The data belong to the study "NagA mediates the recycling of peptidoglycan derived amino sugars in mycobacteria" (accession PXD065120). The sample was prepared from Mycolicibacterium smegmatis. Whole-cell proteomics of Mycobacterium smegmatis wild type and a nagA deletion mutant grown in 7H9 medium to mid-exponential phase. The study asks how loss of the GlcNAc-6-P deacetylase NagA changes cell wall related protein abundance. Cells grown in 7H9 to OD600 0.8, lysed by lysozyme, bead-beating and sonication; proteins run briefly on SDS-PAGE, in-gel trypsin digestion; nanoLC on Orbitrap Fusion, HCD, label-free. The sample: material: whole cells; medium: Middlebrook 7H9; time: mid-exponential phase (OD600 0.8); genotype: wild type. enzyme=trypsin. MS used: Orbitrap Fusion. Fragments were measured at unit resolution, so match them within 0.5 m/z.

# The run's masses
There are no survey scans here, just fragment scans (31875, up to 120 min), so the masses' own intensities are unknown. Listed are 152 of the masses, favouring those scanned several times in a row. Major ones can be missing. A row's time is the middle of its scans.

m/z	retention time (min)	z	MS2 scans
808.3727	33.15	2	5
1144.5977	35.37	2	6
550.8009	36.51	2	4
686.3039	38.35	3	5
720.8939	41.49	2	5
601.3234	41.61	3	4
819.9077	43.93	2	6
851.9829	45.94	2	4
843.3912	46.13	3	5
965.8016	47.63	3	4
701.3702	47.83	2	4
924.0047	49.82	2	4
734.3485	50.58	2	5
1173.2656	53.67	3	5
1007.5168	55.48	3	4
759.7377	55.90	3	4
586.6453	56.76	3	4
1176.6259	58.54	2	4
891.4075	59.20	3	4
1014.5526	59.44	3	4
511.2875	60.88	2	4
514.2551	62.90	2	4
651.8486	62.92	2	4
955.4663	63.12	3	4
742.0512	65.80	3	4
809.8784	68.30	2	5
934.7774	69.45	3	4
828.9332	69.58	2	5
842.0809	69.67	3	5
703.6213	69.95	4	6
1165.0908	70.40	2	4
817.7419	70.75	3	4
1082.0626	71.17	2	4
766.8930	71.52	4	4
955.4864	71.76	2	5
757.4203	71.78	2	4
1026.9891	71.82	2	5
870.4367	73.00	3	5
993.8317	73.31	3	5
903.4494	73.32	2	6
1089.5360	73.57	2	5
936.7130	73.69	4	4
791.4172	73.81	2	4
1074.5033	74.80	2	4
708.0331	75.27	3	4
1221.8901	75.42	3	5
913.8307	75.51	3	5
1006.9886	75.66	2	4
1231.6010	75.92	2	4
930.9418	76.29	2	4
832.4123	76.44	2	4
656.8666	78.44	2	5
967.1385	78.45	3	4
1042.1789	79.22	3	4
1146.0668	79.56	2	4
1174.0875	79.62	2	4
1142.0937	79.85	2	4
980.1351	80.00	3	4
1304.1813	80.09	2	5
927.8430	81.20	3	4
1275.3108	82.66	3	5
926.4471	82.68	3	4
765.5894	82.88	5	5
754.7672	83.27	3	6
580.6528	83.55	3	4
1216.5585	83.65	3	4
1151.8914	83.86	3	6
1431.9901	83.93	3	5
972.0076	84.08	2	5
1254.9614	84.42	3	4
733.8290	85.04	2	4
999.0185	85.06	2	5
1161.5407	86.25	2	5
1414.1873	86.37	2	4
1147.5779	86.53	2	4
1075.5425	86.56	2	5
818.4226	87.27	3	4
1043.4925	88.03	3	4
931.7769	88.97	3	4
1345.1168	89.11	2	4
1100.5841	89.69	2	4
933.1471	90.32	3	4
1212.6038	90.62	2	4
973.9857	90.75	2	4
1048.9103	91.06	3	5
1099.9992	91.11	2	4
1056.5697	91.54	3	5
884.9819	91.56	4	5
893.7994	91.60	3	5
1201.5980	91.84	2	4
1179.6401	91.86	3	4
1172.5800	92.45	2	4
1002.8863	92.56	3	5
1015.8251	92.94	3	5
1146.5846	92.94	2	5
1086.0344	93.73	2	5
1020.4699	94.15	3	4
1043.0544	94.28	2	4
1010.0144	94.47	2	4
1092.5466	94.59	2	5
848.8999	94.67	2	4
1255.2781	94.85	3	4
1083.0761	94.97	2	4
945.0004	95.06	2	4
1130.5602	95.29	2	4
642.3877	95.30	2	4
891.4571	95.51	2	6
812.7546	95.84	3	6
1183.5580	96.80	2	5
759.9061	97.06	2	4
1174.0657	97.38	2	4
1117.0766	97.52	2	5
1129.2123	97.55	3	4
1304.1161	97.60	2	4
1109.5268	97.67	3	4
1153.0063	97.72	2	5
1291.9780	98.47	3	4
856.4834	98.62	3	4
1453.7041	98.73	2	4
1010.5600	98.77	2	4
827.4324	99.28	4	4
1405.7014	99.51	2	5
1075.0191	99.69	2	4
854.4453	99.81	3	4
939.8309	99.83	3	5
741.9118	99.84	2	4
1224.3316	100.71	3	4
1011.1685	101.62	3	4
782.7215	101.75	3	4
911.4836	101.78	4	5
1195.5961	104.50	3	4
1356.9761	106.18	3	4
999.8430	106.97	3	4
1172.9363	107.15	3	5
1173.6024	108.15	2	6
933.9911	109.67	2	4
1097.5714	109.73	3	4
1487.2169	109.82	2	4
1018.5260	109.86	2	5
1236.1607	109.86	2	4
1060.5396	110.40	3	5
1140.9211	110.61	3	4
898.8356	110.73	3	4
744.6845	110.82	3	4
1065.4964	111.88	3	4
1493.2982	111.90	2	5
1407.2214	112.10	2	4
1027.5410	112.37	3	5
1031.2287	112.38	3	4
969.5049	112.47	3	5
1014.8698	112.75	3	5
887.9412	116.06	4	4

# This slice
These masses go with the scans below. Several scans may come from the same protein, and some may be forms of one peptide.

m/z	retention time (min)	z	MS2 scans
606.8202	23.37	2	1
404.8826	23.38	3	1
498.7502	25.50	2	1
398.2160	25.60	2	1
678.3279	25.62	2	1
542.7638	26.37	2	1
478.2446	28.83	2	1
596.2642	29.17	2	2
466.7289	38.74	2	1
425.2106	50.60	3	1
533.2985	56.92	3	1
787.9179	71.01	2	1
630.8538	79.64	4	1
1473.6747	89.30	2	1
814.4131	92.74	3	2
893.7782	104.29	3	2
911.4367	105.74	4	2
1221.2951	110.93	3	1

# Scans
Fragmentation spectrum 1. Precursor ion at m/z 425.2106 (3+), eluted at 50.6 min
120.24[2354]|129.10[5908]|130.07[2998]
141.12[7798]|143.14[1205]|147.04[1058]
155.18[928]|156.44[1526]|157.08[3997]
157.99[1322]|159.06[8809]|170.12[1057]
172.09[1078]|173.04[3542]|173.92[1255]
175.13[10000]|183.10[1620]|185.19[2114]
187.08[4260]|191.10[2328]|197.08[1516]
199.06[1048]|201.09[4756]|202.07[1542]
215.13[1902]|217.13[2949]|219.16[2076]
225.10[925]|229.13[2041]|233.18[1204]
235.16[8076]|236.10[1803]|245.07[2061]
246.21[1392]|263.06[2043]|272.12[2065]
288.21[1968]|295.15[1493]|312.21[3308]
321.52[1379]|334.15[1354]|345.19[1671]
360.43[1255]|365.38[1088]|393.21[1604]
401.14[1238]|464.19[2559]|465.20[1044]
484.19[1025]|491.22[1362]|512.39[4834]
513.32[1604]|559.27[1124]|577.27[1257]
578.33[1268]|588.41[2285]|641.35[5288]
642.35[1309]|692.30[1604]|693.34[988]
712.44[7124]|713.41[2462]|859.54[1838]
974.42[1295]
Sequence: GELDFAESLHR (prob. 99%)
From: phosphoserine phosphatase (serB, A0QRA0)
Marked peaks:
120.24[2354] Imm-F|129.10[5908] ?|130.07[2998] ?
141.12[7798] ?|143.14[1205] ?|147.04[1058] ?
155.18[928] ?|156.44[1526] ?|157.08[3997] y1-H2O or y2^2+
157.99[1322] ?|159.06[8809] a2|170.12[1057] ?
172.09[1078] ?|173.04[3542] ?|173.92[1255] ?
175.13[10000] y1|183.10[1620] ?|185.19[2114] ?
187.08[4260] b2|191.10[2328] ?|197.08[1516] ?
199.06[1048] ?|201.09[4756] ?|202.07[1542] ?
215.13[1902] ?|217.13[2949] ?|219.16[2076] ?
225.10[925] ?|229.13[2041] ?|233.18[1204] ?
235.16[8076] ?|236.10[1803] ?|245.07[2061] ?
246.21[1392] ?|263.06[2043] ?|272.12[2065] ?
288.21[1968] ?|295.15[1493] y2-NH3|312.21[3308] y2
321.52[1379] ?|334.15[1354] ?|345.19[1671] ?
360.43[1255] ?|365.38[1088] ?|393.21[1604] ?
401.14[1238] ?|464.19[2559] ?|465.20[1044] ?
484.19[1025] ?|491.22[1362] ?|512.39[4834] y4
513.32[1604] y4 isotope|559.27[1124] ?|577.27[1257] ?
578.33[1268] ?|588.41[2285] ?|641.35[5288] y5
642.35[1309] y5 isotope|692.30[1604] ?|693.34[988] ?
712.44[7124] y6|713.41[2462] y6 isotope|859.54[1838] y7
974.42[1295] y8

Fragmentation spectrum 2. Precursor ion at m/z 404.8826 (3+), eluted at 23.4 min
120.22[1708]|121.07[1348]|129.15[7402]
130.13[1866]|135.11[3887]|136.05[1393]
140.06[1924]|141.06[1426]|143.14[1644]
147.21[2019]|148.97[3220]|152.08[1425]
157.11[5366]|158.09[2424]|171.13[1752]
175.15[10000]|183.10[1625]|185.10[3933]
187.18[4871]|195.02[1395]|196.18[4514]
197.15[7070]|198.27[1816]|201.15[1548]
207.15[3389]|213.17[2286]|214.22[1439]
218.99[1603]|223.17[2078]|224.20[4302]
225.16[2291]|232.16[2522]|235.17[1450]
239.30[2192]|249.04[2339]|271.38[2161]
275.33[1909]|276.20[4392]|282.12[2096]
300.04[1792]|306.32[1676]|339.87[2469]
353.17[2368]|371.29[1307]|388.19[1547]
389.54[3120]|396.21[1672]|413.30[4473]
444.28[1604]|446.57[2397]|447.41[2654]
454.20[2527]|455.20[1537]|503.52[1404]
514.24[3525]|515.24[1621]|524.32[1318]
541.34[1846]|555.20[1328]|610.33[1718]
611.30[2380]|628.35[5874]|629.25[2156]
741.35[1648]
Sequence: QLETLNTHTR (prob. 99%)
From: Aminotransferase class III (MSMEI_0766, I7G2D5)
Marked peaks:
120.22[1708] ?|121.07[1348] ?|129.15[7402] ?
130.13[1866] ?|135.11[3887] ?|136.05[1393] ?
140.06[1924] ?|141.06[1426] ?|143.14[1644] ?
147.21[2019] ?|148.97[3220] ?|152.08[1425] ?
157.11[5366] y1-H2O|158.09[2424] ?|171.13[1752] ?
175.15[10000] y1|183.10[1625] ?|185.10[3933] ?
187.18[4871] ?|195.02[1395] ?|196.18[4514] ?
197.15[7070] ?|198.27[1816] ?|201.15[1548] ?
207.15[3389] y3^2+|213.17[2286] ?|214.22[1439] ?
218.99[1603] ?|223.17[2078] ?|224.20[4302] b2-H2O
225.16[2291] ?|232.16[2522] ?|235.17[1450] ?
239.30[2192] ?|249.04[2339] ?|271.38[2161] ?
275.33[1909] ?|276.20[4392] y2|282.12[2096] ?
300.04[1792] ?|306.32[1676] ?|339.87[2469] ?
353.17[2368] b3-H2O|371.29[1307] b3 or y6^2+|388.19[1547] ?
389.54[3120] ?|396.21[1672] y3-NH3|413.30[4473] y3
444.28[1604] a4|446.57[2397] ?|447.41[2654] ?
454.20[2527] ?|455.20[1537] ?|503.52[1404] ?
514.24[3525] y4|515.24[1621] y4 isotope|524.32[1318] ?
541.34[1846] ?|555.20[1328] ?|610.33[1718] ?
611.30[2380] ?|628.35[5874] y5|629.25[2156] y5 isotope
741.35[1648] y6

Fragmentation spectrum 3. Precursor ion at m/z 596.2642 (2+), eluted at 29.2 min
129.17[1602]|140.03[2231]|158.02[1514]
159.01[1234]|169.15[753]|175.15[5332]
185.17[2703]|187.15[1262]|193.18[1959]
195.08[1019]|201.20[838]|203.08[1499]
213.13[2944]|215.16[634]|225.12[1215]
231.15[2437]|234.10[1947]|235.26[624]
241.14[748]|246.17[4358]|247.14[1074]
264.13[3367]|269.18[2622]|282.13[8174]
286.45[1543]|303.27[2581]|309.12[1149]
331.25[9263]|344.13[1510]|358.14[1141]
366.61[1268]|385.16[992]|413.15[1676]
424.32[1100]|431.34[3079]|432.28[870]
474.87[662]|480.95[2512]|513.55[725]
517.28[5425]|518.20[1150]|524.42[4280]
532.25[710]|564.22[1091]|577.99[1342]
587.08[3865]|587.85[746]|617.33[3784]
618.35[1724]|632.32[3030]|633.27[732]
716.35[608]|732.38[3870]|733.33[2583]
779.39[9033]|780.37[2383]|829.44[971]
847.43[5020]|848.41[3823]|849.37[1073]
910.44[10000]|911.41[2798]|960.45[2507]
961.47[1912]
Sequence: GSHMFDADGVR (prob. 99%)
From: Aminotransferase class III (MSMEI_0766, I7G2D5)
Marked peaks:
129.17[1602] ?|140.03[2231] ?|158.02[1514] ?
159.01[1234] ?|169.15[753] ?|175.15[5332] y1
185.17[2703] ?|187.15[1262] ?|193.18[1959] ?
195.08[1019] ?|201.20[838] ?|203.08[1499] ?
213.13[2944] ?|215.16[634] ?|225.12[1215] ?
231.15[2437] ?|234.10[1947] ?|235.26[624] ?
241.14[748] ?|246.17[4358] ?|247.14[1074] ?
264.13[3367] b3-H2O|269.18[2622] ?|282.13[8174] b3
286.45[1543] ?|303.27[2581] ?|309.12[1149] ?
331.25[9263] y3|344.13[1510] ?|358.14[1141] ?
366.61[1268] ?|385.16[992] a4|413.15[1676] b4
424.32[1100] ?|431.34[3079] b8^2+|432.28[870] ?
474.87[662] ?|480.95[2512] ?|513.55[725] ?
517.28[5425] y5|518.20[1150] y5 isotope|524.42[4280] y9^2+
532.25[710] a5|564.22[1091] ?|577.99[1342] ?
587.08[3865] precursor-H2O^2+|587.85[746] ?|617.33[3784] ?
618.35[1724] ?|632.32[3030] y6|633.27[732] y6 isotope
716.35[608] ?|732.38[3870] ?|733.33[2583] ?
779.39[9033] y7|780.37[2383] y7 isotope|829.44[971] ?
847.43[5020] ?|848.41[3823] ?|849.37[1073] ?
910.44[10000] y8|911.41[2798] y8 isotope|960.45[2507] ?
961.47[1912] ?

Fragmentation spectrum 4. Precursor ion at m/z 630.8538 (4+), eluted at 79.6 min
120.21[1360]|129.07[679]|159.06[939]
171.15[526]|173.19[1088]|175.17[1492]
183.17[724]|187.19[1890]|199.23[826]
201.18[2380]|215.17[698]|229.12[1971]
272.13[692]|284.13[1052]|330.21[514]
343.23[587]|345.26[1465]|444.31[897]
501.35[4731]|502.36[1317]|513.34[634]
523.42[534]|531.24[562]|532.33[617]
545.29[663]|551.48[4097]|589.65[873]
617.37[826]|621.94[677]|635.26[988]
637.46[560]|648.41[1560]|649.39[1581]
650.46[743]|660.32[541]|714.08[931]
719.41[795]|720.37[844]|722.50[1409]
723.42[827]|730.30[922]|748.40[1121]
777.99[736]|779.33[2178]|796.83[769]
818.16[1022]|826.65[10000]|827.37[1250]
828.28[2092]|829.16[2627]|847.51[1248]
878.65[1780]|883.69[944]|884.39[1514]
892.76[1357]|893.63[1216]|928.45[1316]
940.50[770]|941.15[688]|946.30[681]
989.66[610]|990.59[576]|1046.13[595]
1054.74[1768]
Sequence: EPSTHTIVVLGRPITAEAFGVVAR (prob. 90%)
From: phosphoserine phosphatase (serB, A0QRA0)
Marked peaks:
120.21[1360] Imm-F|129.07[679] ?|159.06[939] ?
171.15[526] ?|173.19[1088] y3^2+|175.17[1492] y1
183.17[724] ?|187.19[1890] ?|199.23[826] a2
201.18[2380] ?|215.17[698] ?|229.12[1971] y2-NH3
272.13[692] ?|284.13[1052] ?|330.21[514] ?
343.23[587] ?|345.26[1465] y3|444.31[897] y4
501.35[4731] y5|502.36[1317] y5 isotope|513.34[634] ?
523.42[534] ?|531.24[562] ?|532.33[617] ?
545.29[663] ?|551.48[4097] ?|589.65[873] ?
617.37[826] ?|621.94[677] ?|635.26[988] b6-H2O
637.46[560] ?|648.41[1560] y6|649.39[1581] ?
650.46[743] ?|660.32[541] ?|714.08[931] ?
719.41[795] y7|720.37[844] ?|722.50[1409] y14^2+
723.42[827] ?|730.30[922] ?|748.40[1121] b7-H2O
777.99[736] ?|779.33[2178] y15^2+|796.83[769] ?
818.16[1022] ?|826.65[10000] ?|827.37[1250] ?
828.28[2092] b16-H2O^2+ or y16^2+|829.16[2627] ?|847.51[1248] b8-H2O
878.65[1780] ?|883.69[944] ?|884.39[1514] ?
892.76[1357] b17-H2O^2+|893.63[1216] ?|928.45[1316] ?
940.50[770] ?|941.15[688] ?|946.30[681] ?
989.66[610] ?|990.59[576] ?|1046.13[595] ?
1054.74[1768] ?

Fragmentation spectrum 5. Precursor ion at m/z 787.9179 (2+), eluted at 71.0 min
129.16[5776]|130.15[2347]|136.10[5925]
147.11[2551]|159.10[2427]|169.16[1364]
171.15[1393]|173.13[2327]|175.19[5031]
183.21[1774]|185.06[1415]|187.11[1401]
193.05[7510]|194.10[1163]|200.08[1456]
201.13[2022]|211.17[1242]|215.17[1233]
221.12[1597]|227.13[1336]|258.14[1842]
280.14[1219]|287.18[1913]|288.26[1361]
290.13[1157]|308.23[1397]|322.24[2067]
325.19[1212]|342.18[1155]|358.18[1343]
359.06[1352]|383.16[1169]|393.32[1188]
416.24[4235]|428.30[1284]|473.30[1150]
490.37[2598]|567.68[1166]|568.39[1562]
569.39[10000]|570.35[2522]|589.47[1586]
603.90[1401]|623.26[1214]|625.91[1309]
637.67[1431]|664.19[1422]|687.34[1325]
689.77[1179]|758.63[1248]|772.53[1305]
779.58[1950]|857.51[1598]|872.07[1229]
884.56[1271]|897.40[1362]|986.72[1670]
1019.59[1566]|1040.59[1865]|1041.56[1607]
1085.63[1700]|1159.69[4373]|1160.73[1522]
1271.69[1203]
Sequence: FRADVEAAIADLQR (prob. 99%)
From: Aminotransferase class III (MSMEI_0766, I7G2D5)
Marked peaks:
129.16[5776] ?|130.15[2347] ?|136.10[5925] ?
147.11[2551] ?|159.10[2427] ?|169.16[1364] ?
171.15[1393] ?|173.13[2327] ?|175.19[5031] y1
183.21[1774] ?|185.06[1415] ?|187.11[1401] ?
193.05[7510] ?|194.10[1163] ?|200.08[1456] ?
201.13[2022] ?|211.17[1242] ?|215.17[1233] ?
221.12[1597] ?|227.13[1336] ?|258.14[1842] ?
280.14[1219] ?|287.18[1913] b2-NH3|288.26[1361] ?
290.13[1157] ?|308.23[1397] ?|322.24[2067] ?
325.19[1212] ?|342.18[1155] ?|358.18[1343] b3-NH3
359.06[1352] ?|383.16[1169] ?|393.32[1188] ?
416.24[4235] y3|428.30[1284] ?|473.30[1150] b4-NH3
490.37[2598] b4|567.68[1166] ?|568.39[1562] ?
569.39[10000] ?|570.35[2522] ?|589.47[1586] b5
603.90[1401] ?|623.26[1214] ?|625.91[1309] ?
637.67[1431] ?|664.19[1422] ?|687.34[1325] ?
689.77[1179] ?|758.63[1248] ?|772.53[1305] ?
779.58[1950] ?|857.51[1598] y8|872.07[1229] ?
884.56[1271] ?|897.40[1362] ?|986.72[1670] y9
1019.59[1566] ?|1040.59[1865] ?|1041.56[1607] ?
1085.63[1700] y10|1159.69[4373] b11|1160.73[1522] b11 isotope
1271.69[1203] y12

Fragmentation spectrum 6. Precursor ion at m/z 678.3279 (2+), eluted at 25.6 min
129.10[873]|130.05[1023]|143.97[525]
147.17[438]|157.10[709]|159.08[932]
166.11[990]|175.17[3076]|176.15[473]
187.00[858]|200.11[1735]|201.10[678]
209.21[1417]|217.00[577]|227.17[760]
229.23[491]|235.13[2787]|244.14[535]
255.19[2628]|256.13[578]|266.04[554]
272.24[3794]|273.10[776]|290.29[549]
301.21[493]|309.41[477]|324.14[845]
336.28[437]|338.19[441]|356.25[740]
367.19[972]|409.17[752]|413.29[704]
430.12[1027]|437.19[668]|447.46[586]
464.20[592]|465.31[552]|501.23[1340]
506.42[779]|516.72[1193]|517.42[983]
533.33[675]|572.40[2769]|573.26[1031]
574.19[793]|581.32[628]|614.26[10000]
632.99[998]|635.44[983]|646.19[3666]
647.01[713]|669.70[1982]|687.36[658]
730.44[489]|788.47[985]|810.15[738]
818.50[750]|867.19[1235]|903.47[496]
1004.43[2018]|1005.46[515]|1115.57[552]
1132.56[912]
Sequence: AHDLVNEMRDR (prob. 98%)
From: Aminotransferase class III (MSMEI_0766, I7G2D5)
Marked peaks:
129.10[873] ?|130.05[1023] ?|143.97[525] ?
147.17[438] ?|157.10[709] y1-H2O|159.08[932] ?
166.11[990] ?|175.17[3076] y1|176.15[473] ?
187.00[858] ?|200.11[1735] ?|201.10[678] ?
209.21[1417] b2|217.00[577] ?|227.17[760] ?
229.23[491] ?|235.13[2787] ?|244.14[535] ?
255.19[2628] ?|256.13[578] ?|266.04[554] ?
272.24[3794] y2-H2O|273.10[776] ?|290.29[549] y2
301.21[493] ?|309.41[477] ?|324.14[845] b3
336.28[437] ?|338.19[441] ?|356.25[740] ?
367.19[972] ?|409.17[752] a4|413.29[704] ?
430.12[1027] ?|437.19[668] b4|447.46[586] ?
464.20[592] ?|465.31[552] ?|501.23[1340] ?
506.42[779] ?|516.72[1193] y8^2+|517.42[983] ?
533.33[675] ?|572.40[2769] ?|573.26[1031] ?
574.19[793] ?|581.32[628] ?|614.26[10000] ?
632.99[998] ?|635.44[983] ?|646.19[3666] ?
647.01[713] ?|669.70[1982] ?|687.36[658] ?
730.44[489] ?|788.47[985] ?|810.15[738] ?
818.50[750] ?|867.19[1235] ?|903.47[496] ?
1004.43[2018] ?|1005.46[515] ?|1115.57[552] ?
1132.56[912] ?

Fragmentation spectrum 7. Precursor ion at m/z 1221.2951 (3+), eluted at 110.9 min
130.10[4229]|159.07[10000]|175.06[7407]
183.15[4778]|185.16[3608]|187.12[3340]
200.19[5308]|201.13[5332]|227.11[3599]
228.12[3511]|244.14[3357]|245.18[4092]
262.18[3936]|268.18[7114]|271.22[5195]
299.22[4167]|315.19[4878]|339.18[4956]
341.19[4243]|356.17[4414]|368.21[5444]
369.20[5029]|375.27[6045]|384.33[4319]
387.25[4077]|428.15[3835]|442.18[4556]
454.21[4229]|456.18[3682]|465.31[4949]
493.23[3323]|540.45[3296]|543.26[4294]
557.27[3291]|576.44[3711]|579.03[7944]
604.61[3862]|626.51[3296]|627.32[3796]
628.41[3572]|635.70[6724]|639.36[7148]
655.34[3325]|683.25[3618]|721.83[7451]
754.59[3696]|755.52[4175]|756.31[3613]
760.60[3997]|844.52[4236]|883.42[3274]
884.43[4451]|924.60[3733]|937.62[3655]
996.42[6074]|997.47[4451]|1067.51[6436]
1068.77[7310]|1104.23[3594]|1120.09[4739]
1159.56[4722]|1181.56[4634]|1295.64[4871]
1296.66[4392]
Sequence: VSVPAGAAYGQLQQALATVAANEGVDIALEDYTLSR (prob. 90%)
From: phosphoserine phosphatase (serB, A0QRA0)
Marked peaks:
130.10[4229] ?|159.07[10000] a2|175.06[7407] y1
183.15[4778] ?|185.16[3608] ?|187.12[3340] b2
200.19[5308] ?|201.13[5332] ?|227.11[3599] ?
228.12[3511] ?|244.14[3357] ?|245.18[4092] ?
262.18[3936] y2|268.18[7114] b3-H2O|271.22[5195] ?
299.22[4167] ?|315.19[4878] ?|339.18[4956] ?
341.19[4243] ?|356.17[4414] ?|368.21[5444] ?
369.20[5029] ?|375.27[6045] y3|384.33[4319] ?
387.25[4077] ?|428.15[3835] ?|442.18[4556] ?
454.21[4229] b5|456.18[3682] ?|465.31[4949] ?
493.23[3323] ?|540.45[3296] ?|543.26[4294] ?
557.27[3291] ?|576.44[3711] ?|579.03[7944] ?
604.61[3862] ?|626.51[3296] ?|627.32[3796] ?
628.41[3572] ?|635.70[6724] ?|639.36[7148] y5
655.34[3325] ?|683.25[3618] ?|721.83[7451] ?
754.59[3696] ?|755.52[4175] ?|756.31[3613] ?
760.60[3997] ?|844.52[4236] ?|883.42[3274] y7
884.43[4451] ?|924.60[3733] ?|937.62[3655] ?
996.42[6074] y8|997.47[4451] y8 isotope|1067.51[6436] y9
1068.77[7310] ?|1104.23[3594] ?|1120.09[4739] ?
1159.56[4722] ?|1181.56[4634] ?|1295.64[4871] y11
1296.66[4392] y11 isotope

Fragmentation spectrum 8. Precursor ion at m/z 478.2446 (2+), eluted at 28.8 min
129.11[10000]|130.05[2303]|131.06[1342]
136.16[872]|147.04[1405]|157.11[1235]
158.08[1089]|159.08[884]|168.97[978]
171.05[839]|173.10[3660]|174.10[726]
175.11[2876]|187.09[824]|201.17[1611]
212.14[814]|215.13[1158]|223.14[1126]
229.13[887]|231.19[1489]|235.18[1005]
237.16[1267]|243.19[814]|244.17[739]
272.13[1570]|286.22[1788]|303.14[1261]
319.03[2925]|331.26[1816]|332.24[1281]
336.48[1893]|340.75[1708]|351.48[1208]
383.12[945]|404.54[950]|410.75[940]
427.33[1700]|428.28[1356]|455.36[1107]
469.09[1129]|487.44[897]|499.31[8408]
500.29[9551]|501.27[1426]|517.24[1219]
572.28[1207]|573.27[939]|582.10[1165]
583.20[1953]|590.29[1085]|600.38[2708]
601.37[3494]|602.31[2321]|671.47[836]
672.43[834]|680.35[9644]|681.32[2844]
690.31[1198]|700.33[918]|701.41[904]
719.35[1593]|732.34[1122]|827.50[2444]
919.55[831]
Sequence: KFPNYMR (prob. 99%)
From: FAD-containing monooxygenase EthA (ethA, A0R665)
Marked peaks:
129.11[10000] ?|130.05[2303] ?|131.06[1342] ?
136.16[872] Imm-Y|147.04[1405] ?|157.11[1235] y1-H2O
158.08[1089] ?|159.08[884] ?|168.97[978] ?
171.05[839] ?|173.10[3660] ?|174.10[726] ?
175.11[2876] y1|187.09[824] ?|201.17[1611] ?
212.14[814] ?|215.13[1158] ?|223.14[1126] ?
229.13[887] ?|231.19[1489] ?|235.18[1005] ?
237.16[1267] ?|243.19[814] ?|244.17[739] ?
272.13[1570] ?|286.22[1788] ?|303.14[1261] ?
319.03[2925] ?|331.26[1816] ?|332.24[1281] ?
336.48[1893] ?|340.75[1708] y5^2+|351.48[1208] ?
383.12[945] ?|404.54[950] ?|410.75[940] ?
427.33[1700] ?|428.28[1356] ?|455.36[1107] ?
469.09[1129] ?|487.44[897] b4|499.31[8408] ?
500.29[9551] ?|501.27[1426] ?|517.24[1219] ?
572.28[1207] ?|573.27[939] ?|582.10[1165] ?
583.20[1953] y4|590.29[1085] ?|600.38[2708] ?
601.37[3494] ?|602.31[2321] ?|671.47[836] ?
672.43[834] ?|680.35[9644] y5|681.32[2844] y5 isotope
690.31[1198] ?|700.33[918] ?|701.41[904] ?
719.35[1593] ?|732.34[1122] ?|827.50[2444] y6
919.55[831] ?

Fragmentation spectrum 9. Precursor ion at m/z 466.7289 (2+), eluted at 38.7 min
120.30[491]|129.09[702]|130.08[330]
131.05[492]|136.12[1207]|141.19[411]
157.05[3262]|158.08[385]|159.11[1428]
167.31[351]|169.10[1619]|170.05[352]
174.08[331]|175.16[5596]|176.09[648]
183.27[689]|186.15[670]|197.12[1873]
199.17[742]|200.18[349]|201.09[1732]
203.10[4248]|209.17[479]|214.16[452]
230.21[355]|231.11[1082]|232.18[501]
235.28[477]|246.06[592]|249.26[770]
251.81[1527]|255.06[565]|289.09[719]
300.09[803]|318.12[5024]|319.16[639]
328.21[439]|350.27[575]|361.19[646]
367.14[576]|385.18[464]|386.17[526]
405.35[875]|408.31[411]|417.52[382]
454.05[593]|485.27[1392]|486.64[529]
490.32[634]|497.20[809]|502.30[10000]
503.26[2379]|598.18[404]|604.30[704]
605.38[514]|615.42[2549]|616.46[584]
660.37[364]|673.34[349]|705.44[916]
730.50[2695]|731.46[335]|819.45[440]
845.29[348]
Sequence: SDDLPVMR (prob. 99%)
From: phosphoserine phosphatase (serB, A0QRA0)
Marked peaks:
120.30[491] ?|129.09[702] ?|130.08[330] ?
131.05[492] ?|136.12[1207] ?|141.19[411] ?
157.05[3262] y1-H2O|158.08[385] ?|159.11[1428] ?
167.31[351] ?|169.10[1619] ?|170.05[352] ?
174.08[331] ?|175.16[5596] y1|176.09[648] ?
183.27[689] ?|186.15[670] ?|197.12[1873] ?
199.17[742] ?|200.18[349] ?|201.09[1732] ?
203.10[4248] b2|209.17[479] ?|214.16[452] ?
230.21[355] ?|231.11[1082] ?|232.18[501] ?
235.28[477] ?|246.06[592] ?|249.26[770] ?
251.81[1527] y4^2+|255.06[565] ?|289.09[719] ?
300.09[803] b3-H2O|318.12[5024] b3|319.16[639] ?
328.21[439] ?|350.27[575] ?|361.19[646] ?
367.14[576] ?|385.18[464] ?|386.17[526] ?
405.35[875] y3|408.31[411] ?|417.52[382] ?
454.05[593] ?|485.27[1392] y4-NH3|486.64[529] ?
490.32[634] ?|497.20[809] ?|502.30[10000] y4
503.26[2379] y4 isotope|598.18[404] ?|604.30[704] ?
605.38[514] ?|615.42[2549] y5|616.46[584] y5 isotope
660.37[364] ?|673.34[349] ?|705.44[916] ?
730.50[2695] y6|731.46[335] y6 isotope|819.45[440] ?
845.29[348] ?

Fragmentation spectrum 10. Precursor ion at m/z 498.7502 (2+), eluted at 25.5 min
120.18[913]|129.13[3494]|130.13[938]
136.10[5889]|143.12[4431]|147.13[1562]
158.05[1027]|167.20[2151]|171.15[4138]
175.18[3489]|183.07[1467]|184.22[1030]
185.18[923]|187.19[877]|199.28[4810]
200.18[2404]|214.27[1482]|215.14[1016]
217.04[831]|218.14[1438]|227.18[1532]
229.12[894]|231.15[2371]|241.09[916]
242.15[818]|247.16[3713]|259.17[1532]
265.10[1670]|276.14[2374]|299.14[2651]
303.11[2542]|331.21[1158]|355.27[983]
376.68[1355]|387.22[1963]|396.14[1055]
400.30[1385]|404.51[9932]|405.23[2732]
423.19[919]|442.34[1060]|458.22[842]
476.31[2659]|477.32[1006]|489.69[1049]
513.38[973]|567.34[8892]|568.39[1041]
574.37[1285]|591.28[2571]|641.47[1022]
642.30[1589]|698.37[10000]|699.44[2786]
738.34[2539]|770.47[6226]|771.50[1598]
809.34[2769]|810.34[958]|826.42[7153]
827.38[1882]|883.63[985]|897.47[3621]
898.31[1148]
Sequence: VAQMYTGAR (prob. 99%)
From: Aminotransferase class III (MSMEI_0766, I7G2D5)
Marked peaks:
120.18[913] ?|129.13[3494] ?|130.13[938] ?
136.10[5889] Imm-Y|143.12[4431] a2|147.13[1562] ?
158.05[1027] ?|167.20[2151] ?|171.15[4138] b2
175.18[3489] y1|183.07[1467] ?|184.22[1030] ?
185.18[923] ?|187.19[877] ?|199.28[4810] ?
200.18[2404] ?|214.27[1482] ?|215.14[1016] ?
217.04[831] ?|218.14[1438] ?|227.18[1532] ?
229.12[894] y2-NH3|231.15[2371] ?|241.09[916] ?
242.15[818] ?|247.16[3713] ?|259.17[1532] ?
265.10[1670] ?|276.14[2374] ?|299.14[2651] b3
303.11[2542] y3|331.21[1158] ?|355.27[983] ?
376.68[1355] ?|387.22[1963] y4-NH3|396.14[1055] ?
400.30[1385] ?|404.51[9932] ?|405.23[2732] ?
423.19[919] ?|442.34[1060] ?|458.22[842] ?
476.31[2659] ?|477.32[1006] ?|489.69[1049] precursor-H2O^2+
513.38[973] ?|567.34[8892] y5|568.39[1041] y5 isotope
574.37[1285] ?|591.28[2571] ?|641.47[1022] ?
642.30[1589] ?|698.37[10000] y6|699.44[2786] y6 isotope
738.34[2539] ?|770.47[6226] ?|771.50[1598] ?
809.34[2769] ?|810.34[958] ?|826.42[7153] y7
827.38[1882] y7 isotope|883.63[985] ?|897.47[3621] y8
898.31[1148] y8 isotope

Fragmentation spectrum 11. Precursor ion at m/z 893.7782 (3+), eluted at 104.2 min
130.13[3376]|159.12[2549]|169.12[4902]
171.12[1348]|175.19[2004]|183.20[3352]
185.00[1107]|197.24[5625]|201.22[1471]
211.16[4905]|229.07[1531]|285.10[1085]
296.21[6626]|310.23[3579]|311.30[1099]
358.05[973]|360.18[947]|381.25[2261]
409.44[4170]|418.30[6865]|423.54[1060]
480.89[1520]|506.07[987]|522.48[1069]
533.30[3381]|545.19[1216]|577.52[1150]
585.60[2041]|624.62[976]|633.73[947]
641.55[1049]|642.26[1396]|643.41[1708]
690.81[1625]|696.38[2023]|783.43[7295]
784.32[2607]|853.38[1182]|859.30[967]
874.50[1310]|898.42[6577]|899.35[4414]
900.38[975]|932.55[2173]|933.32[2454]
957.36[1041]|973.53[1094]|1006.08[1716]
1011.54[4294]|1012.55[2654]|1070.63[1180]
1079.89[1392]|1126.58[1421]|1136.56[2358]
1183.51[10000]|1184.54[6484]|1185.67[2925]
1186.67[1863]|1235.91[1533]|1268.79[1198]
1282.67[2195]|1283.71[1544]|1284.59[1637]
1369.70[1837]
Sequence: LPVVLFFHGGGWSVGDLDSYDATAR (prob. 99%)
From: Lipase LipH (MSMEI_2983, I7G175)
Marked peaks:
130.13[3376] ?|159.12[2549] Imm-W|169.12[4902] ?
171.12[1348] ?|175.19[2004] y1|183.20[3352] a2
185.00[1107] ?|197.24[5625] ?|201.22[1471] ?
211.16[4905] b2|229.07[1531] ?|285.10[1085] ?
296.21[6626] ?|310.23[3579] b3|311.30[1099] ?
358.05[973] ?|360.18[947] ?|381.25[2261] ?
409.44[4170] b4|418.30[6865] y4|423.54[1060] ?
480.89[1520] ?|506.07[987] b9^2+|522.48[1069] b5
533.30[3381] y5|545.19[1216] ?|577.52[1150] ?
585.60[2041] ?|624.62[976] ?|633.73[947] ?
641.55[1049] ?|642.26[1396] y12^2+|643.41[1708] ?
690.81[1625] ?|696.38[2023] y6|783.43[7295] y7
784.32[2607] y7 isotope|853.38[1182] ?|859.30[967] ?
874.50[1310] ?|898.42[6577] y8|899.35[4414] y8 isotope
900.38[975] ?|932.55[2173] y18^2+|933.32[2454] ?
957.36[1041] ?|973.53[1094] ?|1006.08[1716] y19^2+
1011.54[4294] y9|1012.55[2654] y9 isotope|1070.63[1180] y20-H2O^2+
1079.89[1392] y20^2+|1126.58[1421] y10|1136.56[2358] ?
1183.51[10000] y11|1184.54[6484] y11 isotope|1185.67[2925] ?
1186.67[1863] ?|1235.91[1533] ?|1268.79[1198] ?
1282.67[2195] y12|1283.71[1544] ?|1284.59[1637] ?
1369.70[1837] y13

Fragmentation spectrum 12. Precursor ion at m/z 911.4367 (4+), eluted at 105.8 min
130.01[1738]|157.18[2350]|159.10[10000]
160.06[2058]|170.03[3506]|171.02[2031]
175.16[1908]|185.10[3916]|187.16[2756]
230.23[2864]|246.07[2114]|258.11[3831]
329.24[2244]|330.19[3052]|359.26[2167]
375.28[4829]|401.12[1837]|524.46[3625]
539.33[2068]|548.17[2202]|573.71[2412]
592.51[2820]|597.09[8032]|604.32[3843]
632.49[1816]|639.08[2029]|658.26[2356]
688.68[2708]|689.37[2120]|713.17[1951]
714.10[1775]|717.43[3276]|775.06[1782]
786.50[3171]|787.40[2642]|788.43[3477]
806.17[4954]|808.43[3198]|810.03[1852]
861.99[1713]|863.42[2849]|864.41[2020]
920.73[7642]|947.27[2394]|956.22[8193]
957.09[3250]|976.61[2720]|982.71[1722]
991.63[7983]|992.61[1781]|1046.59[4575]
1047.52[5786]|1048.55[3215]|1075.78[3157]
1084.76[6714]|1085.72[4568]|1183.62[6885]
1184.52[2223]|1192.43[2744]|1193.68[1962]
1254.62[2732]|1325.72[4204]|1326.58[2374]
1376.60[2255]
Sequence: LAPEHPYPAAVDDVWAATQWVAAHAEELGGDAER (prob. 99%)
From: Lipase LipH (MSMEI_2983, I7G175)
Marked peaks:
130.01[1738] ?|157.18[2350] a2 or y1-H2O|159.10[10000] Imm-W
160.06[2058] ?|170.03[3506] ?|171.02[2031] ?
175.16[1908] y1|185.10[3916] b2|187.16[2756] ?
230.23[2864] ?|246.07[2114] ?|258.11[3831] ?
329.24[2244] ?|330.19[3052] ?|359.26[2167] y7^2+
375.28[4829] y3|401.12[1837] ?|524.46[3625] b10^2+
539.33[2068] ?|548.17[2202] ?|573.71[2412] ?
592.51[2820] y11^2+|597.09[8032] ?|604.32[3843] y6
632.49[1816] ?|639.08[2029] ?|658.26[2356] ?
688.68[2708] ?|689.37[2120] ?|713.17[1951] y14^2+
714.10[1775] ?|717.43[3276] y7|775.06[1782] ?
786.50[3171] ?|787.40[2642] ?|788.43[3477] ?
806.17[4954] y15^2+|808.43[3198] b7|810.03[1852] ?
861.99[1713] ?|863.42[2849] ?|864.41[2020] ?
920.73[7642] y17^2+|947.27[2394] y18-H2O^2+|956.22[8193] y18^2+
957.09[3250] ?|976.61[2720] b9|982.71[1722] y19-H2O^2+
991.63[7983] y19^2+|992.61[1781] ?|1046.59[4575] y10
1047.52[5786] b10|1048.55[3215] b10 isotope|1075.78[3157] ?
1084.76[6714] y20^2+|1085.72[4568] ?|1183.62[6885] y11
1184.52[2223] y11 isotope|1192.43[2744] ?|1193.68[1962] ?
1254.62[2732] y12|1325.72[4204] y13|1326.58[2374] y13 isotope
1376.60[2255] b13

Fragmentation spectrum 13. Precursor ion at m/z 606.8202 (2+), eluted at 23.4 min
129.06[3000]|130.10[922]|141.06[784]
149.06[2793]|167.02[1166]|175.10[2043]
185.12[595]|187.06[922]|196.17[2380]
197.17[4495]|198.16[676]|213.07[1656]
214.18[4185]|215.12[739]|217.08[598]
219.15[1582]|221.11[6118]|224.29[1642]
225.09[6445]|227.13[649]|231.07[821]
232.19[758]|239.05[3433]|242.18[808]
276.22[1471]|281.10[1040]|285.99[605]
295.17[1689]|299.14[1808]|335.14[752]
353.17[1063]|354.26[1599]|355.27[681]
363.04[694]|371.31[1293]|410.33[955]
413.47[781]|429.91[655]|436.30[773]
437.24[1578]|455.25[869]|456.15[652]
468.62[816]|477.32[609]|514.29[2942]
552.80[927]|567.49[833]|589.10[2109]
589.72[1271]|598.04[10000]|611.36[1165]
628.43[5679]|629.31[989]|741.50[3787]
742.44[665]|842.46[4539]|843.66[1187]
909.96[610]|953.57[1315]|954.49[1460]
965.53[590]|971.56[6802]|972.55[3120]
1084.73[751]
The same neutral mass as scan 2, at another charge and at about the same time. The peaks in common include that scan's y1, y2, y4, y5 and y6.
Sequence: QLETLNTHTR (prob. 99%)
From: Aminotransferase class III (MSMEI_0766, I7G2D5)
Marked peaks:
129.06[3000] ?|130.10[922] ?|141.06[784] ?
149.06[2793] ?|167.02[1166] ?|175.10[2043] y1
185.12[595] ?|187.06[922] ?|196.17[2380] ?
197.17[4495] ?|198.16[676] ?|213.07[1656] ?
214.18[4185] a2|215.12[739] ?|217.08[598] ?
219.15[1582] ?|221.11[6118] ?|224.29[1642] b2-H2O
225.09[6445] b2-NH3|227.13[649] ?|231.07[821] ?
232.19[758] ?|239.05[3433] ?|242.18[808] b2
276.22[1471] y2|281.10[1040] ?|285.99[605] ?
295.17[1689] ?|299.14[1808] ?|335.14[752] ?
353.17[1063] b3-H2O|354.26[1599] b3-NH3|355.27[681] ?
363.04[694] ?|371.31[1293] b3 or y6^2+|410.33[955] ?
413.47[781] ?|429.91[655] ?|436.30[773] ?
437.24[1578] ?|455.25[869] b4-NH3|456.15[652] ?
468.62[816] ?|477.32[609] y8-H2O^2+|514.29[2942] y4
552.80[927] ?|567.49[833] ?|589.10[2109] ?
589.72[1271] ?|598.04[10000] precursor-H2O^2+|611.36[1165] y5-NH3
628.43[5679] y5|629.31[989] y5 isotope|741.50[3787] y6
742.44[665] y6 isotope|842.46[4539] y7|843.66[1187] y7 isotope
909.96[610] ?|953.57[1315] y8-H2O|954.49[1460] y8-NH3
965.53[590] ?|971.56[6802] y8|972.55[3120] y8 isotope
1084.73[751] y9

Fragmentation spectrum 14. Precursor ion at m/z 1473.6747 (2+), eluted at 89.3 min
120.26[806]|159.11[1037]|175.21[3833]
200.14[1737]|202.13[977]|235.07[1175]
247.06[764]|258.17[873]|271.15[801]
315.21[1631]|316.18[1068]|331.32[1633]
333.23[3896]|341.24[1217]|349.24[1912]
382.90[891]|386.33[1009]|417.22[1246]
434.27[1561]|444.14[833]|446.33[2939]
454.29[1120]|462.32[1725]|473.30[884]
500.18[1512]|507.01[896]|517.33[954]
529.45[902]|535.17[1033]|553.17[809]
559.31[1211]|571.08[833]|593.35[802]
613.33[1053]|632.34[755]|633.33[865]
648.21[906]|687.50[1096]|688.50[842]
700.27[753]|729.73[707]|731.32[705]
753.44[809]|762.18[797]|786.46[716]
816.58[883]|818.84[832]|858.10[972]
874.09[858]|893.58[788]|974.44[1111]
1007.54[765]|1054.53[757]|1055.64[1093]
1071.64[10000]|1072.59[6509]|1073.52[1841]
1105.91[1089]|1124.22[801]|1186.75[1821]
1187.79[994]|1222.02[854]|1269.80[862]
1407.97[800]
Sequence: FSNIMDSNSYTGDQSIDPGTEQLISAR (prob. 99%)
From: Aminotransferase class III (MSMEI_0766, I7G2D5)
Marked peaks:
120.26[806] ?|159.11[1037] ?|175.21[3833] y1
200.14[1737] ?|202.13[977] ?|235.07[1175] b2
247.06[764] ?|258.17[873] ?|271.15[801] ?
315.21[1631] y3-H2O|316.18[1068] ?|331.32[1633] b3-H2O
333.23[3896] y3|341.24[1217] ?|349.24[1912] b3
382.90[891] ?|386.33[1009] ?|417.22[1246] ?
434.27[1561] a4|444.14[833] ?|446.33[2939] y4
454.29[1120] ?|462.32[1725] b4|473.30[884] ?
500.18[1512] ?|507.01[896] ?|517.33[954] ?
529.45[902] ?|535.17[1033] ?|553.17[809] ?
559.31[1211] y5|571.08[833] ?|593.35[802] b5
613.33[1053] ?|632.34[755] ?|633.33[865] ?
648.21[906] ?|687.50[1096] y6|688.50[842] ?
700.27[753] ?|729.73[707] ?|731.32[705] ?
753.44[809] ?|762.18[797] ?|786.46[716] ?
816.58[883] y7|818.84[832] ?|858.10[972] ?
874.09[858] ?|893.58[788] ?|974.44[1111] y9
1007.54[765] ?|1054.53[757] y10-NH3|1055.64[1093] ?
1071.64[10000] y10|1072.59[6509] y10 isotope|1073.52[1841] ?
1105.91[1089] ?|1124.22[801] ?|1186.75[1821] y11
1187.79[994] y11 isotope|1222.02[854] ?|1269.80[862] ?
1407.97[800] ?

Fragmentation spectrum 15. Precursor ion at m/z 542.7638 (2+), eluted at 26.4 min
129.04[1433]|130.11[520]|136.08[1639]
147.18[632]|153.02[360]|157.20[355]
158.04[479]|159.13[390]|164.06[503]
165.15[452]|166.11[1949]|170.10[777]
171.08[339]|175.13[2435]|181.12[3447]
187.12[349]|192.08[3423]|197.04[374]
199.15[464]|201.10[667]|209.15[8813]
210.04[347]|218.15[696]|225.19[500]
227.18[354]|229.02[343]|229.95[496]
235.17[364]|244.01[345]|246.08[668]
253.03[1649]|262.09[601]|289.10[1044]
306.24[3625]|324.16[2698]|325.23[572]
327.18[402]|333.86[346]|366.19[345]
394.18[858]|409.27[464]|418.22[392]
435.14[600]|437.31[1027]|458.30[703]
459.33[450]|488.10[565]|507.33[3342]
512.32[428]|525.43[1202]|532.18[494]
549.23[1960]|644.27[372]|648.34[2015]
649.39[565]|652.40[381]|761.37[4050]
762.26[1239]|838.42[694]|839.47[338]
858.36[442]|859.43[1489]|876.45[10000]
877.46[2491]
Against scan 6, the neutral mass is about 271.13 Da lighter. The peaks in common include that scan's b2, b3, b4 and y1.
Sequence: AHDLVNEMR (prob. 99%)
From: Aminotransferase class III (MSMEI_0766, I7G2D5)
Marked peaks:
129.04[1433] ?|130.11[520] ?|136.08[1639] ?
147.18[632] ?|153.02[360] ?|157.20[355] y1-H2O
158.04[479] ?|159.13[390] ?|164.06[503] ?
165.15[452] ?|166.11[1949] ?|170.10[777] ?
171.08[339] ?|175.13[2435] y1|181.12[3447] a2
187.12[349] ?|192.08[3423] ?|197.04[374] ?
199.15[464] ?|201.10[667] ?|209.15[8813] b2
210.04[347] ?|218.15[696] ?|225.19[500] ?
227.18[354] ?|229.02[343] ?|229.95[496] ?
235.17[364] ?|244.01[345] ?|246.08[668] ?
253.03[1649] ?|262.09[601] ?|289.10[1044] y2-NH3
306.24[3625] y2|324.16[2698] b3|325.23[572] ?
327.18[402] ?|333.86[346] ?|366.19[345] ?
394.18[858] ?|409.27[464] a4|418.22[392] y3-NH3
435.14[600] y3|437.31[1027] b4|458.30[703] ?
459.33[450] ?|488.10[565] ?|507.33[3342] y8^2+
512.32[428] ?|525.43[1202] ?|532.18[494] ?
549.23[1960] y4|644.27[372] ?|648.34[2015] y5
649.39[565] y5 isotope|652.40[381] ?|761.37[4050] y6
762.26[1239] y6 isotope|838.42[694] ?|839.47[338] ?
858.36[442] y7-H2O|859.43[1489] y7-NH3|876.45[10000] y7
877.46[2491] y7 isotope

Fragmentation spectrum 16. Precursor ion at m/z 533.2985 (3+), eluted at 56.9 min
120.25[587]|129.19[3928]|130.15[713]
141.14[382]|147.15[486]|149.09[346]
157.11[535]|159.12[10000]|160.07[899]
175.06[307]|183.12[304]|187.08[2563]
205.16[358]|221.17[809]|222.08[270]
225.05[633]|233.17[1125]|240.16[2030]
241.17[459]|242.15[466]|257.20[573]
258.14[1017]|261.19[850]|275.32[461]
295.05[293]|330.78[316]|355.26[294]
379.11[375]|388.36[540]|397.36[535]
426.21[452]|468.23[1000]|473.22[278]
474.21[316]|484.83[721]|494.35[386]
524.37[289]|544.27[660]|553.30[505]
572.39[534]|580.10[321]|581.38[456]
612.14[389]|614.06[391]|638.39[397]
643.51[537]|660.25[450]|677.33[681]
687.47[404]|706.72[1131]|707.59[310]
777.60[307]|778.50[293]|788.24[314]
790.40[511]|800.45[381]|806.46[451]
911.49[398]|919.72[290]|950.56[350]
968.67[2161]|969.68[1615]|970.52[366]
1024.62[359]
Sequence: SVADEKPALDAILQK (prob. 99%)
From: Lipase LipH (MSMEI_2983, I7G175)
Marked peaks:
120.25[587] ?|129.19[3928] y1-H2O|130.15[713] ?
141.14[382] ?|147.15[486] y1|149.09[346] ?
157.11[535] ?|159.12[10000] a2|160.07[899] ?
175.06[307] ?|183.12[304] ?|187.08[2563] b2
205.16[358] ?|221.17[809] ?|222.08[270] ?
225.05[633] ?|233.17[1125] ?|240.16[2030] b3-H2O
241.17[459] ?|242.15[466] ?|257.20[573] y2-H2O
258.14[1017] b3|261.19[850] ?|275.32[461] y2
295.05[293] ?|330.78[316] ?|355.26[294] ?
379.11[375] ?|388.36[540] y3|397.36[535] ?
426.21[452] ?|468.23[1000] ?|473.22[278] ?
474.21[316] ?|484.83[721] y9^2+|494.35[386] ?
524.37[289] ?|544.27[660] ?|553.30[505] ?
572.39[534] y5|580.10[321] ?|581.38[456] ?
612.14[389] ?|614.06[391] ?|638.39[397] ?
643.51[537] ?|660.25[450] ?|677.33[681] ?
687.47[404] y6|706.72[1131] y13^2+|707.59[310] ?
777.60[307] ?|778.50[293] ?|788.24[314] ?
790.40[511] ?|800.45[381] y7|806.46[451] ?
911.49[398] b9|919.72[290] ?|950.56[350] y9-H2O
968.67[2161] y9|969.68[1615] y9 isotope|970.52[366] ?
1024.62[359] ?

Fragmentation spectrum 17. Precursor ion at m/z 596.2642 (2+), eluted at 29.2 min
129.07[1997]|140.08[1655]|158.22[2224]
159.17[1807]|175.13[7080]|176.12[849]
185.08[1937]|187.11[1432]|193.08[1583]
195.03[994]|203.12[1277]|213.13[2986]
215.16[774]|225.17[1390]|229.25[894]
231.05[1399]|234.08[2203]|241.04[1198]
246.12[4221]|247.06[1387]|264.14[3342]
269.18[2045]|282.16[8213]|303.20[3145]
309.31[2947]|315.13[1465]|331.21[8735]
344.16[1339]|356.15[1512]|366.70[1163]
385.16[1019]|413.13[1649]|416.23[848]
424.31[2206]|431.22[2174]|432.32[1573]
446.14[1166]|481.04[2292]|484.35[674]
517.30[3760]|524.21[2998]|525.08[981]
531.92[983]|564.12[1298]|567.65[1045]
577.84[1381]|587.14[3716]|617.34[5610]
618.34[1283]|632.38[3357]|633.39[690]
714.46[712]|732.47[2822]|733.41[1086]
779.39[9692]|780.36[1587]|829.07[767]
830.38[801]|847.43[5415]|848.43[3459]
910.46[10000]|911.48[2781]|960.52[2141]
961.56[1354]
Same precursor as scan 3 and at about the same time. The peaks in common include scan 3's b4, y1, y3, y5, y6, y7, y8 and y9^2+.
Sequence: GSHMFDADGVR (prob. 99%)
From: Aminotransferase class III (MSMEI_0766, I7G2D5)
Marked peaks:
129.07[1997] ?|140.08[1655] ?|158.22[2224] ?
159.17[1807] ?|175.13[7080] y1|176.12[849] ?
185.08[1937] ?|187.11[1432] ?|193.08[1583] ?
195.03[994] ?|203.12[1277] ?|213.13[2986] ?
215.16[774] ?|225.17[1390] ?|229.25[894] ?
231.05[1399] ?|234.08[2203] ?|241.04[1198] ?
246.12[4221] ?|247.06[1387] ?|264.14[3342] b3-H2O
269.18[2045] ?|282.16[8213] b3|303.20[3145] ?
309.31[2947] ?|315.13[1465] ?|331.21[8735] y3
344.16[1339] ?|356.15[1512] ?|366.70[1163] ?
385.16[1019] a4|413.13[1649] b4|416.23[848] ?
424.31[2206] ?|431.22[2174] ?|432.32[1573] ?
446.14[1166] y4|481.04[2292] ?|484.35[674] ?
517.30[3760] y5|524.21[2998] y9^2+|525.08[981] ?
531.92[983] ?|564.12[1298] ?|567.65[1045] ?
577.84[1381] ?|587.14[3716] precursor-H2O^2+|617.34[5610] ?
618.34[1283] ?|632.38[3357] y6|633.39[690] y6 isotope
714.46[712] ?|732.47[2822] ?|733.41[1086] ?
779.39[9692] y7|780.36[1587] y7 isotope|829.07[767] ?
830.38[801] ?|847.43[5415] ?|848.43[3459] ?
910.46[10000] y8|911.48[2781] y8 isotope|960.52[2141] ?
961.56[1354] ?

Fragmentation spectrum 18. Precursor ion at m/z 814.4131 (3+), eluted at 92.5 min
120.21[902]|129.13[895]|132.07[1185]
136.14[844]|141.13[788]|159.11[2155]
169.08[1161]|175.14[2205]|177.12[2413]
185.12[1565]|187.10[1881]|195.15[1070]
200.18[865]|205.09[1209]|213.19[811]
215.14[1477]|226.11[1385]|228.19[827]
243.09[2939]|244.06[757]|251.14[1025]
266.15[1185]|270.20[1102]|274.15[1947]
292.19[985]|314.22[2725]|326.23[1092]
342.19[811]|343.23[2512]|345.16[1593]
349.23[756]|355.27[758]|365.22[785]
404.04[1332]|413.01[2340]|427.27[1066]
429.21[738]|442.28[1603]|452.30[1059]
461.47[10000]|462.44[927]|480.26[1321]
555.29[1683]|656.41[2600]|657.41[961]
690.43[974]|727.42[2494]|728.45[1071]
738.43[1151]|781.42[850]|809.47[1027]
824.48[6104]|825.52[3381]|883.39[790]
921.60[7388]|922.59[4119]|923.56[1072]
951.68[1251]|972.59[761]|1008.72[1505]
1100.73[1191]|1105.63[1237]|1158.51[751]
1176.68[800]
Sequence: GFSAWYAGHVDLTDPPATLVPAR (prob. 90%)
From: Lipase LipH (MSMEI_2983, I7G175)
Marked peaks:
120.21[902] Imm-F|129.13[895] ?|132.07[1185] ?
136.14[844] Imm-Y|141.13[788] ?|159.11[2155] Imm-W
169.08[1161] ?|175.14[2205] y1|177.12[2413] a2
185.12[1565] ?|187.10[1881] b2-H2O|195.15[1070] ?
200.18[865] ?|205.09[1209] b2|213.19[811] ?
215.14[1477] ?|226.11[1385] ?|228.19[827] y2-H2O
243.09[2939] ?|244.06[757] ?|251.14[1025] ?
266.15[1185] ?|270.20[1102] ?|274.15[1947] b3-H2O
292.19[985] b3|314.22[2725] ?|326.23[1092] y3-NH3
342.19[811] ?|343.23[2512] y3|345.16[1593] b4-H2O
349.23[756] ?|355.27[758] y7-H2O^2+|365.22[785] ?
404.04[1332] ?|413.01[2340] ?|427.27[1066] ?
429.21[738] ?|442.28[1603] y4|452.30[1059] ?
461.47[10000] y9^2+|462.44[927] ?|480.26[1321] ?
555.29[1683] y5|656.41[2600] y6|657.41[961] y6 isotope
690.43[974] ?|727.42[2494] y7|728.45[1071] y7 isotope
738.43[1151] ?|781.42[850] ?|809.47[1027] b15^2+
824.48[6104] y8|825.52[3381] y8 isotope|883.39[790] ?
921.60[7388] y9|922.59[4119] y9 isotope|923.56[1072] ?
951.68[1251] ?|972.59[761] ?|1008.72[1505] ?
1100.73[1191] ?|1105.63[1237] ?|1158.51[751] ?
1176.68[800] ?

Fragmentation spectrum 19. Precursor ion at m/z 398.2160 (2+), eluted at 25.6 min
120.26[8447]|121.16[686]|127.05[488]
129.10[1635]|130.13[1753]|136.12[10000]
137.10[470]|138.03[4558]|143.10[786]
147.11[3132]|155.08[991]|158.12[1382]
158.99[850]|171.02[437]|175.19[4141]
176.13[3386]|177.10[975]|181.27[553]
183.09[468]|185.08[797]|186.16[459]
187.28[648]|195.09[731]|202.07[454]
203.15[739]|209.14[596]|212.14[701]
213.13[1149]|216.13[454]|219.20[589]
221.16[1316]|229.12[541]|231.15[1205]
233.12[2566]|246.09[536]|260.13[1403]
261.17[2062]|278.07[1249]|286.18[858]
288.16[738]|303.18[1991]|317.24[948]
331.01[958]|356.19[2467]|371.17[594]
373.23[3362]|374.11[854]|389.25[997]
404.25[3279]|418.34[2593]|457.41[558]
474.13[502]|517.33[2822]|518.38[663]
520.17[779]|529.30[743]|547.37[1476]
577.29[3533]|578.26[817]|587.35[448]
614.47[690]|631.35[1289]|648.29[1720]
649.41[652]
Sequence: FTETGIK (prob. 99%)
From: FAD-containing monooxygenase EthA (ethA, A0R665)
Marked peaks:
120.26[8447] ?|121.16[686] ?|127.05[488] ?
129.10[1635] y1-H2O|130.13[1753] y1-NH3|136.12[10000] ?
137.10[470] ?|138.03[4558] ?|143.10[786] ?
147.11[3132] y1|155.08[991] ?|158.12[1382] ?
158.99[850] ?|171.02[437] ?|175.19[4141] ?
176.13[3386] ?|177.10[975] ?|181.27[553] ?
183.09[468] ?|185.08[797] ?|186.16[459] ?
187.28[648] ?|195.09[731] ?|202.07[454] ?
203.15[739] ?|209.14[596] ?|212.14[701] ?
213.13[1149] ?|216.13[454] ?|219.20[589] ?
221.16[1316] a2|229.12[541] ?|231.15[1205] b2-H2O
233.12[2566] ?|246.09[536] ?|260.13[1403] y2
261.17[2062] ?|278.07[1249] ?|286.18[858] ?
288.16[738] ?|303.18[1991] ?|317.24[948] y3
331.01[958] ?|356.19[2467] ?|371.17[594] ?
373.23[3362] ?|374.11[854] ?|389.25[997] precursor-H2O^2+
404.25[3279] ?|418.34[2593] y4|457.41[558] ?
474.13[502] ?|517.33[2822] ?|518.38[663] ?
520.17[779] ?|529.30[743] y5-H2O|547.37[1476] y5
577.29[3533] ?|578.26[817] ?|587.35[448] ?
614.47[690] ?|631.35[1289] b6-H2O or y6-NH3|648.29[1720] y6
649.41[652] ?

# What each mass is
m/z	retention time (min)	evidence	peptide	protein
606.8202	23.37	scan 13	QLETLNTHTR	Aminotransferase class III (I7G2D5)
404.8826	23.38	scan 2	QLETLNTHTR	Aminotransferase class III (I7G2D5)
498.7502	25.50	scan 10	VAQMYTGAR	Aminotransferase class III (I7G2D5)
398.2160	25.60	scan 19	FTETGIK	ethA
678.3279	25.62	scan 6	AHDLVNEMRDR	Aminotransferase class III (I7G2D5)
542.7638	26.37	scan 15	AHDLVNEMR	Aminotransferase class III (I7G2D5)
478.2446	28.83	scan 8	KFPNYMR	ethA
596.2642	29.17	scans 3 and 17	GSHMFDADGVR	Aminotransferase class III (I7G2D5)
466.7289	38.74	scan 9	SDDLPVMR	serB
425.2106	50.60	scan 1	GELDFAESLHR	serB
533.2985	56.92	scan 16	SVADEKPALDAILQK	Lipase LipH (I7G175)
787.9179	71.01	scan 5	FRADVEAAIADLQR	Aminotransferase class III (I7G2D5)
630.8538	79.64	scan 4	EPSTHTIVVLGRPITAEAFGVVAR	serB
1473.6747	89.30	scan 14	FSNIMDSNSYTGDQSIDPGTEQLISAR	Aminotransferase class III (I7G2D5)
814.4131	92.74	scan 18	GFSAWYAGHVDLTDPPATLVPAR	Lipase LipH (I7G175)
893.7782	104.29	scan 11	LPVVLFFHGGGWSVGDLDSYDATAR	Lipase LipH (I7G175)
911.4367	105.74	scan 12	LAPEHPYPAAVDDVWAATQWVAAHAEELGGDAER	Lipase LipH (I7G175)
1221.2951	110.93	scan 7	VSVPAGAAYGQLQQALATVAANEGVDIALEDYTLSR	serB

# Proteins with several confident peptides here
- Scans 1, 4, 7 and 9: 4 peptides of phosphoserine phosphatase (serB, A0QRA0). These scans cover residues 87-118, 145-180 and 223-233 of its 413 residues.
- Scans 2, 3, 5, 6, 10, 13, 14, 15 and 17: 7 peptides of Aminotransferase class III (MSMEI_0766, I7G2D5). These scans cover residues 3-29, 52-62, 87-96, 136-144, 196-209 and 388-398 of its 440 residues.
- Scans 8 and 19: 2 peptides of FAD-containing monooxygenase EthA (ethA, A0R665). These scans cover residues 255-261 and 320-326 of its 492 residues.
- Scans 11, 12, 16 and 18: 4 peptides of Lipase LipH (MSMEI_2983, I7G175). These scans cover residues 2-16, 79-103, 120-153 and 216-238 of its 315 residues.